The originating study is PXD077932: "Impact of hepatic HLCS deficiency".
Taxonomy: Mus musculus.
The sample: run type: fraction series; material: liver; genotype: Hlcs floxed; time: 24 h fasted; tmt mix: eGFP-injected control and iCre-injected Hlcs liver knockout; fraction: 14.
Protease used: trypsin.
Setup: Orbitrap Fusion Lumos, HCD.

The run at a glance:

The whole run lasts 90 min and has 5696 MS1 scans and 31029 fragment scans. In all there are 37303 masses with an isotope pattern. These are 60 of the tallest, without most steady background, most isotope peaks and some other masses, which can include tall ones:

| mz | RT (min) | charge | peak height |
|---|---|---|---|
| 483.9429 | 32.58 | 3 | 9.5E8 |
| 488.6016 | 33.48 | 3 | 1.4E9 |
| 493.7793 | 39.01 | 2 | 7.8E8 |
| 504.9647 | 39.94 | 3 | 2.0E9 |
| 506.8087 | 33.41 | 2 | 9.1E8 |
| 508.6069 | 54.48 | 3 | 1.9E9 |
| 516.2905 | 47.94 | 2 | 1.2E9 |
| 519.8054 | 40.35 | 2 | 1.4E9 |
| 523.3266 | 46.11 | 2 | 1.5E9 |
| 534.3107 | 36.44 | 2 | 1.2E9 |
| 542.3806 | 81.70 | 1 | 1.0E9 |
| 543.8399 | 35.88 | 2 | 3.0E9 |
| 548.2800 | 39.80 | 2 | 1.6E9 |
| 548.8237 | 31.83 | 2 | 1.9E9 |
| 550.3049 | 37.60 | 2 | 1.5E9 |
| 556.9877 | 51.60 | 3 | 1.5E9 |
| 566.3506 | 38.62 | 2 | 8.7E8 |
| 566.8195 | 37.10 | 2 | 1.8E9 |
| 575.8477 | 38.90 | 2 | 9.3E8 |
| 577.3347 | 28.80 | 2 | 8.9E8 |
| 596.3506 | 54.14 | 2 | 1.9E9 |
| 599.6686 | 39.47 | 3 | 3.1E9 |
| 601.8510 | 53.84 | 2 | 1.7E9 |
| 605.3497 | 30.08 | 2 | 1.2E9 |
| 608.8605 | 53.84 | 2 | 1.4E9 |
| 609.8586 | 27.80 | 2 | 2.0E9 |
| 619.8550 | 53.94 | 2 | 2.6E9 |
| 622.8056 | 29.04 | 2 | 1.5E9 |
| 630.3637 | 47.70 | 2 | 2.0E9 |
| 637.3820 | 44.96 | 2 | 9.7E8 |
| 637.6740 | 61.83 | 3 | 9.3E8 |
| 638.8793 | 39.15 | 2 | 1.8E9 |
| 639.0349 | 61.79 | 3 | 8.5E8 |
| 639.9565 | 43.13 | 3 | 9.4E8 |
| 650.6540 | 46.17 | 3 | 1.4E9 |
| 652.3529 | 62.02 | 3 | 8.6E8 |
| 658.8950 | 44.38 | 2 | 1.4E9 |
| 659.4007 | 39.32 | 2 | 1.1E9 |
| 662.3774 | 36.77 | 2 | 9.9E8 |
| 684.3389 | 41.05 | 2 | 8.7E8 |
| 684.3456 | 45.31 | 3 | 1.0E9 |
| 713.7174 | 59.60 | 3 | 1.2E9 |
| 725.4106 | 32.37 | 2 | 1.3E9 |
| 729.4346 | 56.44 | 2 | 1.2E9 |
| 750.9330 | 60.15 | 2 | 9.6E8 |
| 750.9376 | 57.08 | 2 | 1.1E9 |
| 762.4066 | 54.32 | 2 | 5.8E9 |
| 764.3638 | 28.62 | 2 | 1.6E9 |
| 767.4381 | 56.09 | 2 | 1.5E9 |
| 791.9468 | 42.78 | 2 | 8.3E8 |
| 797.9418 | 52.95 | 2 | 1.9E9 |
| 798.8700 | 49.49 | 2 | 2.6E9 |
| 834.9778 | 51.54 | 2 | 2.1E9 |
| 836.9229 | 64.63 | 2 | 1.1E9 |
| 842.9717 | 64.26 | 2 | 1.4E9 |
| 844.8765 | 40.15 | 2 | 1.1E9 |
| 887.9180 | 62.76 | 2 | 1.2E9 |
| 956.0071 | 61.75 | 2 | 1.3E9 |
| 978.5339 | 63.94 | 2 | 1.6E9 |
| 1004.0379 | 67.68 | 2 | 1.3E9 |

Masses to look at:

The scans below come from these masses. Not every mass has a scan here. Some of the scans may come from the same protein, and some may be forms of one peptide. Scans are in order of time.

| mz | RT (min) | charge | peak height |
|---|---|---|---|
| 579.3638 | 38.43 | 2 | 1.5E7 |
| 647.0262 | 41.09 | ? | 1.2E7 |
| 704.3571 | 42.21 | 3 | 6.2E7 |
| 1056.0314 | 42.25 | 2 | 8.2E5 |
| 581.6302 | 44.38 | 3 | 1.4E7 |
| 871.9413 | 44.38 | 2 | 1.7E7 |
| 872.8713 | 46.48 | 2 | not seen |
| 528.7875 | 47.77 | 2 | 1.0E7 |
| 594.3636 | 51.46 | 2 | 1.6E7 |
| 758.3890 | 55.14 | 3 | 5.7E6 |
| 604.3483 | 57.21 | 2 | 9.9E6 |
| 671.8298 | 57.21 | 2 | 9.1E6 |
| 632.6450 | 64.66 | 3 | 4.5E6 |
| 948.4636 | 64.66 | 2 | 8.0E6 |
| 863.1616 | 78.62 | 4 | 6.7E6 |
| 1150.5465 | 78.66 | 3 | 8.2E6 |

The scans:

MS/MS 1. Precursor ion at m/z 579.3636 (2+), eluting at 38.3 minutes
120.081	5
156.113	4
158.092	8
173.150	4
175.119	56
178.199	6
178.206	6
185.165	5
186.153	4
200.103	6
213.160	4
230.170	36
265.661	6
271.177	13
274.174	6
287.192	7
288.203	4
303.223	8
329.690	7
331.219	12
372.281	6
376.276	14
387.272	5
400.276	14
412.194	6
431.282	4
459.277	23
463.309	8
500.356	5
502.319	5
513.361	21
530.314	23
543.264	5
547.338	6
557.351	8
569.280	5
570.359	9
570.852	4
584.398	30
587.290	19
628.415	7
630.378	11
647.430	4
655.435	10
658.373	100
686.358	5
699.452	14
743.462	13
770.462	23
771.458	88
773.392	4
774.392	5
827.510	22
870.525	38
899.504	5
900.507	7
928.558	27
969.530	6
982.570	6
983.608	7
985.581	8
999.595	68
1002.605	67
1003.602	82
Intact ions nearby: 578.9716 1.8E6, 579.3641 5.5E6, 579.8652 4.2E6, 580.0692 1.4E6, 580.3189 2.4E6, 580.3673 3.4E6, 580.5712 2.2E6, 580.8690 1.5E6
Labelled peaks: y1 +R at 175.119; y2 +L at 288.203; y3 +V at 387.272; y4 +I at 500.356; y5 +Q at 628.415; y6 +A at 699.452; y7 +Q at 827.510; b1 +(+229.16)-T at 331.219; b2 +Q at 459.277; b3 +A at 530.314; b4 +Q at 658.373; b5 +I at 771.458; b6 +V at 870.525; b7 +L at 983.608; y1-NH3 at 158.092; y2-NH3 at 271.177; a1 at 303.223; a2 at 431.282; a3 at 502.319; a4 at 630.378; a5 at 743.462; precursor-H2O++ at 570.359; precursor-NH3++ at 570.852; int. IV-CO at 185.165; int. QA at 200.103; int. IV at 213.160; tag ion at 230.170
Shortlist: {"(+229.16)-TQAQIVLR": "secure, 99%"}

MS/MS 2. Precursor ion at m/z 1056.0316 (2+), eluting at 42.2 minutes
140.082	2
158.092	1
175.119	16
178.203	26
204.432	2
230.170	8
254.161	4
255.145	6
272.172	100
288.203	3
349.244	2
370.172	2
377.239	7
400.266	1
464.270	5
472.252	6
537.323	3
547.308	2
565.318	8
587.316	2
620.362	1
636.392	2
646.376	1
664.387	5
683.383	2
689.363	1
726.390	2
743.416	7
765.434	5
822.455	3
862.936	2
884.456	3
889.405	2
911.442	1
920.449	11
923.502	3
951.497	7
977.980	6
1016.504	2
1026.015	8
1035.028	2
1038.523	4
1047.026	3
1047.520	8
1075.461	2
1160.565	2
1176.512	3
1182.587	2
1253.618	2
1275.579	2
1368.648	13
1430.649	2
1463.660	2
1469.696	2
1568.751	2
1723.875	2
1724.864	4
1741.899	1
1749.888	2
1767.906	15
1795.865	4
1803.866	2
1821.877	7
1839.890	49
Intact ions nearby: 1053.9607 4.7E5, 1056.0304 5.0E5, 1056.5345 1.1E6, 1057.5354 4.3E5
Labelled peaks: y1 +R at 175.119; y2 +P at 272.172; y6 at 743.416; y9 +SAD at 1016.504; y11 +SG at 1160.565; b1 +(+229.16)-F at 377.239; b2 +S at 464.270; b3 +T at 565.318; b4 +V at 664.387; b5 +T at 765.434; b6 +G at 822.455; b7 +E at 951.497; b8 +S at 1038.523; b10 +GS at 1182.587; b11 +A at 1253.618; b12 +D at 1368.648; b13 +T at 1469.696; b14 +V at 1568.751; b15 +R at 1724.864; b15++ at 862.936; b16 +D at 1839.890; b16++ at 920.449; y1-NH3 at 158.092; y2-H2O at 254.161; y2-NH3 at 255.145; y3-NH3 at 370.172; y6-NH3 at 726.390; y14-NH3 at 1430.649; b3-H2O at 547.308; b4-H2O at 646.376; b16-H2O at 1821.877; b16-H2O++ at 911.442; a1 at 349.244; a3 at 537.323; a4 at 636.392; a7 at 923.502; precursor-H2O++ at 1047.026; precursor-NH3++ at 1047.520; int. DTVR at 472.252; tag ion at 230.170
Shortlist: {"(+229.16)-FSTVTGESGSADTVRDPR": "secure, 99%"}

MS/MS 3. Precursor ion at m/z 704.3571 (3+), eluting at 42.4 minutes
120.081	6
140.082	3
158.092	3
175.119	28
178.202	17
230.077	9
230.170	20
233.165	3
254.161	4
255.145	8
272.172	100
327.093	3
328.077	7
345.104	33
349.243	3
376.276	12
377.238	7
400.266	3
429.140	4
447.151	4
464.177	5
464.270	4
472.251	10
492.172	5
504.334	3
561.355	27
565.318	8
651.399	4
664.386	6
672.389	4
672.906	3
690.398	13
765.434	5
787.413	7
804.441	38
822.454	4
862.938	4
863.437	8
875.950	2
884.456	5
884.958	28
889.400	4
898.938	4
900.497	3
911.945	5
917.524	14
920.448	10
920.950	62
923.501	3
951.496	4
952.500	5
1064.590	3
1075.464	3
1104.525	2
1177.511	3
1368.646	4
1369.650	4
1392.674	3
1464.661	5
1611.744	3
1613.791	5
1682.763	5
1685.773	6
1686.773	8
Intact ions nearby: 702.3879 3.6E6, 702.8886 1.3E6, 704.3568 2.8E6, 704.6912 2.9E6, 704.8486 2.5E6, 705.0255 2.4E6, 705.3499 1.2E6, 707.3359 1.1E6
Same neutral mass as scan 2, in a different charge state and at about the same time. Recurring here: that scan's b5, b6, b7, b12, b15++, b16++, y1 and y2.
Labelled peaks: y1 +R at 175.119; y2 +P at 272.172; b1 +(+229.16)-F at 377.238; b2 +S at 464.270; b3 +T at 565.318; b4 +V at 664.386; b5 +T at 765.434; b6 +G at 822.454; b7 +E at 951.496; b12 at 1368.646; b15++ +TVR at 862.938; b16++ +D at 920.448; y1-NH3 at 158.092; y2-H2O at 254.161; y2-NH3 at 255.145; b6-H2O at 804.441; a1 at 349.243; a7 at 923.501; int. DTVR at 472.251; immonium F at 120.081; tag ion at 230.170; b15++ isotope at 863.437; b12 isotope at 1369.650
Shortlist: {"(+229.16)-FSTVTGESGSADTVRDPR": "secure, 99%"}

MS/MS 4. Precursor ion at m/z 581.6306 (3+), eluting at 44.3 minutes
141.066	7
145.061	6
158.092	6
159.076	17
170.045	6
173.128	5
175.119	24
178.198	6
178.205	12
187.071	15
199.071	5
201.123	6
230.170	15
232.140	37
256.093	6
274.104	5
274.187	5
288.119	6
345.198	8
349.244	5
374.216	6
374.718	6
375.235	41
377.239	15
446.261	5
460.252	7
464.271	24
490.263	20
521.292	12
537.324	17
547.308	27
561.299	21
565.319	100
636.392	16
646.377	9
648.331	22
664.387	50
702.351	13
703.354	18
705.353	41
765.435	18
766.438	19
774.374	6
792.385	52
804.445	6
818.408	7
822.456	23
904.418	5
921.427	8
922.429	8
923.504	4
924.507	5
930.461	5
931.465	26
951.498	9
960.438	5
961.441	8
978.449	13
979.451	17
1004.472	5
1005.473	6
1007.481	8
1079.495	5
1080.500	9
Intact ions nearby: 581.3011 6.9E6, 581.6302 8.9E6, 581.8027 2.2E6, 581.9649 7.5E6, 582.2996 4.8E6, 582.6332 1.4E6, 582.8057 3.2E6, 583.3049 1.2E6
Compared with scan 2, this peptide measures about 368.18 Da lighter. The peaks in common include that scan's b1, b2, b3, b4, b5, b6, b7 and y1. Moved by the same mass: that scan's y6 to 375.235 (y3 here), y9 to 648.331 (y6 here), y11 to 792.385 (y8 here).
Labelled peaks: y1 +R at 175.119; y2 +V at 274.187; y3 +T at 375.235; y4 +D at 490.263; y5 +A at 561.299; y6 +S at 648.331; y7 +G at 705.353; y8 +S at 792.385; y9 +E at 921.427; y10 +G at 978.449; y11 +T at 1079.495; b1 +(+229.16)-F at 377.239; b2 +S at 464.271; b3 +T at 565.319; b4 +V at 664.387; b5 +T at 765.435; b6 +G at 822.456; b7 +E at 951.498; y1-NH3 at 158.092; y8-H2O at 774.374; y10-H2O at 960.438; b2-H2O at 446.261; b3-H2O at 547.308; b4-H2O at 646.377; b6-H2O at 804.445; a1 at 349.244; a3 at 537.324; a4 at 636.392; a7 at 923.504; int. TG-H2O at 141.066; int. SG at 145.061; int. TG at 159.076; int. TV-CO at 173.128; int. GE at 187.071; int. TV at 201.123; int. GES-H2O at 256.093; int. GES at 274.104; int. TGE at 288.119; tag ion at 230.170; y9 isotope at 922.429; a7 isotope at 924.507
Shortlist: {"(+229.16)-FSTVTGESGSADTVR": "secure, 99%"}

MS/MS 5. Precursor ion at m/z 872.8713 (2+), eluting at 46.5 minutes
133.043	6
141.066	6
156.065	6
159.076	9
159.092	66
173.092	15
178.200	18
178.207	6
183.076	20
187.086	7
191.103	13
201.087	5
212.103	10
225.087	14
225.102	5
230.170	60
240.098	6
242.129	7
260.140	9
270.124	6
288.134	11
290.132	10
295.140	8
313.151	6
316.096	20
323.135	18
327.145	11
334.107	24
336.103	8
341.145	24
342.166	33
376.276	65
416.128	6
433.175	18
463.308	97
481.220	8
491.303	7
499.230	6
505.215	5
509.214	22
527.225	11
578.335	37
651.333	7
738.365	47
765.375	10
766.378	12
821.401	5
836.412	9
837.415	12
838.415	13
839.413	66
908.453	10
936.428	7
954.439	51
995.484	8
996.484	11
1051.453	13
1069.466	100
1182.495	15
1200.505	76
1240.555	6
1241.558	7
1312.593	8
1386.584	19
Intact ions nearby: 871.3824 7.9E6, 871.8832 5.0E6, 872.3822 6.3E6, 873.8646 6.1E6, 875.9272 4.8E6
Labelled peaks: y1 +K(+229.16) at 376.276; y2 +S at 463.308; y3 +D at 578.335; y4 +C(+57.02) at 738.365; y5 +T at 839.413; y6 +D at 954.439; y7 +D at 1069.466; y8 +M at 1200.505; y9 +W at 1386.584; b2 +EA at 201.087; y5-H2O at 821.401; y6-H2O at 936.428; y7-H2O at 1051.453; y8-H2O at 1182.495; b2-H2O at 183.076; b3-H2O at 240.098; b4-H2O at 341.145; b5-H2O at 527.225; a2 at 173.092; int. GT-H2O at 141.066; int. GT at 159.076; int. TW-CO at 260.140; int. TW-H2O at 270.124; int. TW at 288.134; immonium C(cam) at 133.043; immonium W at 159.092; tag ion at 230.170
Shortlist: {"EAGTWMDDTC(+57.02)DSK(+229.16)": "secure, 99%"}

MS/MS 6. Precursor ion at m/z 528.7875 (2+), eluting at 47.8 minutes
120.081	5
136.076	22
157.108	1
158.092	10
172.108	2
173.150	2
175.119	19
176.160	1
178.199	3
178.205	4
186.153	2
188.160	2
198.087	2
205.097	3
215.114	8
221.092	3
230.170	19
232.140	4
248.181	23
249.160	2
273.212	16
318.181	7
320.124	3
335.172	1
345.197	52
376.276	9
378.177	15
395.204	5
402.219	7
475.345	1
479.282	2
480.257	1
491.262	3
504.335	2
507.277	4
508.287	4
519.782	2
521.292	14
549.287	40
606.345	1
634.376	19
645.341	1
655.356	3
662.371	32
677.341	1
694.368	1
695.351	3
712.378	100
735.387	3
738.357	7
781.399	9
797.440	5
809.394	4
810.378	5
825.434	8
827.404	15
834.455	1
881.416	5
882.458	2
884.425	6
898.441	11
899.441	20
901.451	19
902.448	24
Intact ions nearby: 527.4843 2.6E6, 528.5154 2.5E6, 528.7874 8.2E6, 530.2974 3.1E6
Labelled peaks: y1 +R at 175.119; y2 +G at 232.140; y3 +Y at 395.204; y4 +I at 508.287; y5 +F at 655.356; y6 +G at 712.378; b1 +(+229.16)-N(+0.98) at 345.197; b2 +G at 402.219; b3 +F at 549.287; b4 +I at 662.371; b5 +Y at 825.434; b6 +G at 882.458; y1-H2O at 157.108; y1-NH3 at 158.092; y2-NH3 at 215.114; y3-NH3 at 378.177; y4-NH3 at 491.262; y6-NH3 at 695.351; b4-NH3 at 645.341; a3 at 521.292; a4 at 634.376; a5 at 797.440; precursor-H2O++ at 519.782; int. GF at 205.097; int. YG at 221.092; int. GFI at 318.181; immonium F at 120.081; immonium Y at 136.076; tag ion at 230.170
Shortlist: {"(+229.16)-N(+0.98)GFIYGR": "secure, 99%"}

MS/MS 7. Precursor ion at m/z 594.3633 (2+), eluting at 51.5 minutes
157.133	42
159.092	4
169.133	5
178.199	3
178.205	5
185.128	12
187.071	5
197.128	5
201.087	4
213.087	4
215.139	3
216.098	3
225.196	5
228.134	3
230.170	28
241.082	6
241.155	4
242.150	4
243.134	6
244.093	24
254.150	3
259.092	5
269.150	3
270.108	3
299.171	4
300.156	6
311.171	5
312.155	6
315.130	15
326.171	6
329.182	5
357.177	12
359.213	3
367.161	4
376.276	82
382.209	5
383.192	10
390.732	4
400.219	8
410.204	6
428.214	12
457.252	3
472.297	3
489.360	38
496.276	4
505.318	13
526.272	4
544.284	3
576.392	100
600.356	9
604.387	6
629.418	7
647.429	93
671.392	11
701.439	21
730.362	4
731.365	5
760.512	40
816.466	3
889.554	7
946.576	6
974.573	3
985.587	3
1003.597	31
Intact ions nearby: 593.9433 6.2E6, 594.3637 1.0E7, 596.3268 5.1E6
Labelled peaks: y1 +K(+229.16) at 376.276; y2 +I at 489.360; y3 +S at 576.392; y4 +A at 647.429; y5 +L at 760.512; y6 +E at 889.554; y7 +G at 946.576; y8 +G at 1003.597; b2 +AI at 185.128; b3 +G at 242.150; b4 +G at 299.171; b5 +E at 428.214; y4-H2O at 629.418; y8-H2O at 985.587; b5-H2O at 410.204; a2 at 157.133; a5 at 400.219; int. GE at 187.071; int. EL-CO at 215.139; int. IGG at 228.134; int. EL at 243.134; int. GGE at 244.093; int. GEL at 300.156; int. IGGE at 357.177; tag ion at 230.170
Shortlist: {"AIGGELASIK(+229.16)": "secure, 99%"}

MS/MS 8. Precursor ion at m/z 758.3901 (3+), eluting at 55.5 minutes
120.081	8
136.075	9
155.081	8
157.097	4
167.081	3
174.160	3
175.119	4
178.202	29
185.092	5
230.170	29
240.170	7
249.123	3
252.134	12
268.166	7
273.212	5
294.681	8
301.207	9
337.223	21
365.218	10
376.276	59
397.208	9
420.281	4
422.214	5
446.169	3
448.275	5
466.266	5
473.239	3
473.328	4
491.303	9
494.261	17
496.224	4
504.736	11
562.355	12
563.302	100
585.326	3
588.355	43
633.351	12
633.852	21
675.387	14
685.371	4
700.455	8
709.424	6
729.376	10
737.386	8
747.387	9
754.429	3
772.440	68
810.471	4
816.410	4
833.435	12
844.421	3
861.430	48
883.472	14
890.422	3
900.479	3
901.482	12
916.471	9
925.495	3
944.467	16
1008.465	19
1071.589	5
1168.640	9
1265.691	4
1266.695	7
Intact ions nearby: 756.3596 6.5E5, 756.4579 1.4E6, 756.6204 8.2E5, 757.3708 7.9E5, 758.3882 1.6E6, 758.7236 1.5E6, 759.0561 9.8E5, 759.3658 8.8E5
Labelled peaks: y1 +K(+229.16) at 376.276; y2 +D at 491.303; y3 +P at 588.355; y3++ at 294.681; y4 +S at 675.387; y5 +P at 772.440; y6 +E at 901.482; y8 +GI at 1071.589; y9 +P at 1168.640; y10 +P at 1265.691; y10++ at 633.351; b1 +(+229.16)-A at 301.207; b2 +F at 448.275; b3 +D at 563.302; b5 +PS at 747.387; b6 +N at 861.430; b7 +M(+15.99) at 1008.465; y5-H2O at 754.429; y6-H2O at 883.472; b5-H2O at 729.376; b7-CH4SO at 944.467; a1 at 273.212; a2 at 420.281; a6 at 833.435; int. PG at 155.081; int. PS-CO at 157.097; int. PS-H2O at 167.081; int. PS at 185.092; int. PPG at 252.134; int. PGI at 268.166; int. PPGI at 365.218; int. PGIE at 397.208; int. PSNM(+15.99) at 446.169; int. PPGIE at 494.261; immonium F at 120.081; tag ion at 230.170
Shortlist: {"(+229.16)-AFDPSNM(+15.99)PPGIEPSPDK(+229.16)": "secure, 99%"}

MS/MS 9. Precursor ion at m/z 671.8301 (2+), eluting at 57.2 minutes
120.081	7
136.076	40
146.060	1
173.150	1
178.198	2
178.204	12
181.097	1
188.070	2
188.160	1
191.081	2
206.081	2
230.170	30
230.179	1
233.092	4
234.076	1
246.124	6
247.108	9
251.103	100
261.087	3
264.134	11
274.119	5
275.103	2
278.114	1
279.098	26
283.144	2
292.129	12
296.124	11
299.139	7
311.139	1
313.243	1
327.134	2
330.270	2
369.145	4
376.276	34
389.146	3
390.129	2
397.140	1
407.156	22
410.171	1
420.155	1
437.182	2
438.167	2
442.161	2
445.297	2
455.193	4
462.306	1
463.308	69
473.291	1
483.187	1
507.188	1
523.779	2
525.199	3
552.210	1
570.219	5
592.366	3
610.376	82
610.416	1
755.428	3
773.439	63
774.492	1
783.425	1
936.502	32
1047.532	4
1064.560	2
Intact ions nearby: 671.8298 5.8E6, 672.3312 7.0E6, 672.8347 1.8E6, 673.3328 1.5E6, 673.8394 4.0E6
Labelled peaks: y1 +K(+229.16) at 376.276; y2 +S at 463.308; y3 +F at 610.376; y4 +Y at 773.439; y5 +Y at 936.502; y6 +Q at 1064.560; b2 +DY at 279.098; b3 +Q at 407.156; b4 +Y at 570.219; y2-H2O at 445.297; y3-H2O at 592.366; y4-H2O at 755.428; y6-NH3 at 1047.532; y6-H2O++ at 523.779; b2-H2O at 261.087; b3-H2O at 389.146; b3-NH3 at 390.129; b4-H2O at 552.210; a2 at 251.103; int. YQ-CO at 264.134; int. YF-CO at 283.144; int. YQ at 292.129; int. YY-CO at 299.139; int. YF at 311.139; int. YY at 327.134; int. YQY at 455.193; immonium F at 120.081; immonium Y at 136.076; tag ion at 230.170
Shortlist: {"DYQYYFSK(+229.16)": "secure, 99%"}

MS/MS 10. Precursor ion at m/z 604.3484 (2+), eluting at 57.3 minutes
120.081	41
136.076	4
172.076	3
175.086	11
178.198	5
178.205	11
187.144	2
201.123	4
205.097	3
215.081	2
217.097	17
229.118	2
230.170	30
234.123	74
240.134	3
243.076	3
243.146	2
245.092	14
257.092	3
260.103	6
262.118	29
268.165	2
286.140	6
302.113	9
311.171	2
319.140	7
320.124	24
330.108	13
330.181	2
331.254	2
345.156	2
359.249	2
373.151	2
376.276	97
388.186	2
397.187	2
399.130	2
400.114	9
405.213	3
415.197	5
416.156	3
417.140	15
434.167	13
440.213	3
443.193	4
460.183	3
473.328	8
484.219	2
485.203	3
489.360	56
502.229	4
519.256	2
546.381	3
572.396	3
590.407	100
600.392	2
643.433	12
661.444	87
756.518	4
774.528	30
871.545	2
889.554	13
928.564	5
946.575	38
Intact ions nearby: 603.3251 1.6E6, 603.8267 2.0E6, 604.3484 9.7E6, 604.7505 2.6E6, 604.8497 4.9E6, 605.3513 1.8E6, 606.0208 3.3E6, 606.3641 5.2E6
Labelled peaks: y1 +K(+229.16) at 376.276; y2 +I at 489.360; y3 +T at 590.407; y4 +A at 661.444; y5 +L at 774.528; y6 +D at 889.554; y7 +G at 946.575; b2 +NF at 262.118; b3 +G at 319.140; b4 +D at 434.167; y1-NH3 at 359.249; y3-H2O at 572.396; y4-H2O at 643.433; y5-H2O at 756.518; y6-H2O at 871.545; y7-H2O at 928.564; b2-NH3 at 245.092; b3-NH3 at 302.113; b4-H2O at 416.156; b4-NH3 at 417.140; a2 at 234.123; int. DL-CO at 201.123; int. FG at 205.097; int. DL at 229.118; int. GDL at 286.140; int. FGD at 320.124; immonium F at 120.081; tag ion at 230.170
Shortlist: {"NFGDLATIK(+229.16)": "secure, 99%"}

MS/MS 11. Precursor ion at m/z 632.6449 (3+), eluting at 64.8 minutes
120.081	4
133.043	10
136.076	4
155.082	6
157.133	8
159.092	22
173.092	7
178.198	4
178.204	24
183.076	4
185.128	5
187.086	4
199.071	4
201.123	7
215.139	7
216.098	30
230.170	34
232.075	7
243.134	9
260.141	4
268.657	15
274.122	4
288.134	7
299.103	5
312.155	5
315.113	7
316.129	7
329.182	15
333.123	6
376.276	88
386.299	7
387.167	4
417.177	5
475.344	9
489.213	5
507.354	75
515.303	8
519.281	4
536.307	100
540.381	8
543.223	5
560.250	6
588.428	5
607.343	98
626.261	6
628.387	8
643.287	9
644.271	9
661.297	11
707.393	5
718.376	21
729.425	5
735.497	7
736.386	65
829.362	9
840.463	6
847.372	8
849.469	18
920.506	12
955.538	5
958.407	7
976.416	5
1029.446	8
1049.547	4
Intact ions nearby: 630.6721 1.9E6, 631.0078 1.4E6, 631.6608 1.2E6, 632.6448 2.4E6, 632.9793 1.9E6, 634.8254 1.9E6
Labelled peaks: y1 +K(+229.16) at 376.276; y2 +C(+57.02) at 536.307; y2++ at 268.657; y3 +A at 607.343; y4 +E at 736.386; y5 +L at 849.469; y6 +A at 920.506; y7 +E at 1049.547; b2 +TN at 216.098; b3 +L at 329.182; b4 +C(+57.02) at 489.213; b5 +A at 560.250; b6 +T at 661.297; b7 +W at 847.372; b8 +E at 976.416; y2-NH3 at 519.281; y2-NH3++ at 260.141; y4-H2O at 718.376; b2-NH3 at 199.071; b3-NH3 at 312.155; b5-NH3 at 543.223; b6-H2O at 643.287; b6-NH3 at 644.271; b7-H2O at 829.362; b8-H2O at 958.407; b9-H2O at 1029.446; int. AT-H2O at 155.082; int. AL-CO at 157.133; int. AT at 173.092; int. AL at 185.128; int. LE-CO at 215.139; int. C(+57.02)A at 232.075; int. LE at 243.134; int. LC(+57.02) at 274.122; int. TW at 288.134; int. C(+57.02)AT-H2O at 315.113; int. WE at 316.129; int. C(+57.02)AT at 333.123; int. WEA at 387.167; int. TWE at 417.177; immonium C(cam) at 133.043; immonium W at 159.092; tag ion at 230.170
Shortlist: {"TNLC(+57.02)ATWEALEAC(+57.02)K(+229.16)": "secure, 99%"}

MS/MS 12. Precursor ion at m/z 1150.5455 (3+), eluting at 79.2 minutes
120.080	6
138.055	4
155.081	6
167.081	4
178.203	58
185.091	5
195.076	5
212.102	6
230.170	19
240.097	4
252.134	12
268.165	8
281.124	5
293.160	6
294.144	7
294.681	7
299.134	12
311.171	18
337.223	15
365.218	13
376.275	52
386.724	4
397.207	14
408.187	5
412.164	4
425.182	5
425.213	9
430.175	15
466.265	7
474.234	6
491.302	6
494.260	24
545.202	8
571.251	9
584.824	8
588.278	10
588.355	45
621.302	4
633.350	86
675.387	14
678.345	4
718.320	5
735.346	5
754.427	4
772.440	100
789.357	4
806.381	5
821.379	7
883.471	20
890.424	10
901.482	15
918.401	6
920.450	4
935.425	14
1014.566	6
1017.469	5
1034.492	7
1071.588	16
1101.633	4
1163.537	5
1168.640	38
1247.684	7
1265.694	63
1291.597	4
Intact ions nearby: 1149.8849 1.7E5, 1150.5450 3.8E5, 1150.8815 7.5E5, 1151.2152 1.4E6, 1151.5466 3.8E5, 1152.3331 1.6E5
Relative to scan 8, this peptide measures about 1176.47 Da heavier. The peaks in common include that scan's y3++, y4, y5, y6, y8, y9, y10 and y10++.
Labelled peaks: y1 +K(+229.16) at 376.275; y2 +D at 491.302; y3 +P at 588.355; y3++ at 294.681; y4 +S at 675.387; y5 +P at 772.440; y5++ at 386.724; y6 +E at 901.482; y7 +I at 1014.566; y8 +G at 1071.588; y9 +P at 1168.640; y9++ at 584.824; y10 +P at 1265.694; y10++ at 633.350; b2 +NP at 212.102; b3 +V at 311.171; b4 +N at 425.213; b5 +Y at 588.278; b6 +F at 735.346; b7 +A at 806.381; b8 +E at 935.425; b9 +V at 1034.492; b10 +E at 1163.537; b11 +Q at 1291.597; y5-H2O at 754.427; y6-H2O at 883.471; y10-H2O at 1247.684; b2-NH3 at 195.076; b3-H2O at 293.160; b3-NH3 at 294.144; b4-NH3 at 408.187; b5-NH3 at 571.251; b6-NH3 at 718.320; b7-NH3 at 789.357; b8-NH3 at 918.401; b9-NH3 at 1017.469; int. PG at 155.081; int. PS-H2O at 167.081; int. PS at 185.091; int. PPG at 252.134; int. PGI at 268.165; int. PSN-H2O at 281.124; int. PSN at 299.134; int. PPGI at 365.218; int. PGIE at 397.207; int. NYF at 425.182; int. PSNM at 430.175; int. PVNY at 474.234; int. PPGIE at 494.260; int. PVNYF at 621.302; immonium F at 120.080; tag ion at 230.170
Shortlist: {"NPVNYFAEVEQMAFDPSNMPPGIEPSPDK(+229.16)": "secure, 99%"}

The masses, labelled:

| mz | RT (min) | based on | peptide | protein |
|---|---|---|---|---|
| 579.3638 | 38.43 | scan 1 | (+229.16)-TQAQIVLR | Akr1d1 |
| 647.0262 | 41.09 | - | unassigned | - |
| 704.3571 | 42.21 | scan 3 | (+229.16)-FSTVTGESGSADTVRDPR | Cat |
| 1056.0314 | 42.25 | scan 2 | (+229.16)-FSTVTGESGSADTVRDPR | Cat |
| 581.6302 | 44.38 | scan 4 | (+229.16)-FSTVTGESGSADTVR | Cat |
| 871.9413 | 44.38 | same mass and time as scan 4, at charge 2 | (+229.16)-FSTVTGESGSADTVR | Cat |
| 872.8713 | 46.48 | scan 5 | EAGTWMDDTC(+57.02)DSK(+229.16) | Mrc1 |
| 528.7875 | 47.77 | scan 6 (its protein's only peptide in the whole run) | (+229.16)-N(+0.98)GFIYGR | Pm20d1 (rests on one peptide) |
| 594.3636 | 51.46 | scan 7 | AIGGELASIK(+229.16) | Mrc1 |
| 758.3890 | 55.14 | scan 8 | (+229.16)-AFDPSNM(+15.99)PPGIEPSPDK(+229.16) | Cat |
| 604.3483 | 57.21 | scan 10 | NFGDLATIK(+229.16) | Mrc1 |
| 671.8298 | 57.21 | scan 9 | DYQYYFSK(+229.16) | Mrc1 |
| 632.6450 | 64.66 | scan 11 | TNLC(+57.02)ATWEALEAC(+57.02)K(+229.16) | Akr1d1 |
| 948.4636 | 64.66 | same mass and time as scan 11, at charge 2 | TNLC(+57.02)ATWEALEAC(+57.02)K(+229.16) | Akr1d1 |
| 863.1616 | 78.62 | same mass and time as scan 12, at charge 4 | NPVNYFAEVEQMAFDPSNMPPGIEPSPDK(+229.16) | Cat |
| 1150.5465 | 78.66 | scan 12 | NPVNYFAEVEQMAFDPSNMPPGIEPSPDK(+229.16) | Cat |

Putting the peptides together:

- Scans 1 and 11: 2 peptides of Aldo-keto reductase family 1 member D1 (Akr1d1, Q8VCX1). These scans cover residues 144-157 and 253-260 of its 325 residues.
- Scans 2, 3, 4, 8 and 12: 4 peptides of Catalase (Cat, P24270). These scans cover residues 113-130 and 321-349 of its 527 residues.
- Scans 5, 7, 9 and 10: 4 peptides of Macrophage mannose receptor 1 (Mrc1, Q61830). These scans cover residues 682-691, 809-816, 831-839 and 1061-1073 of its 1456 residues.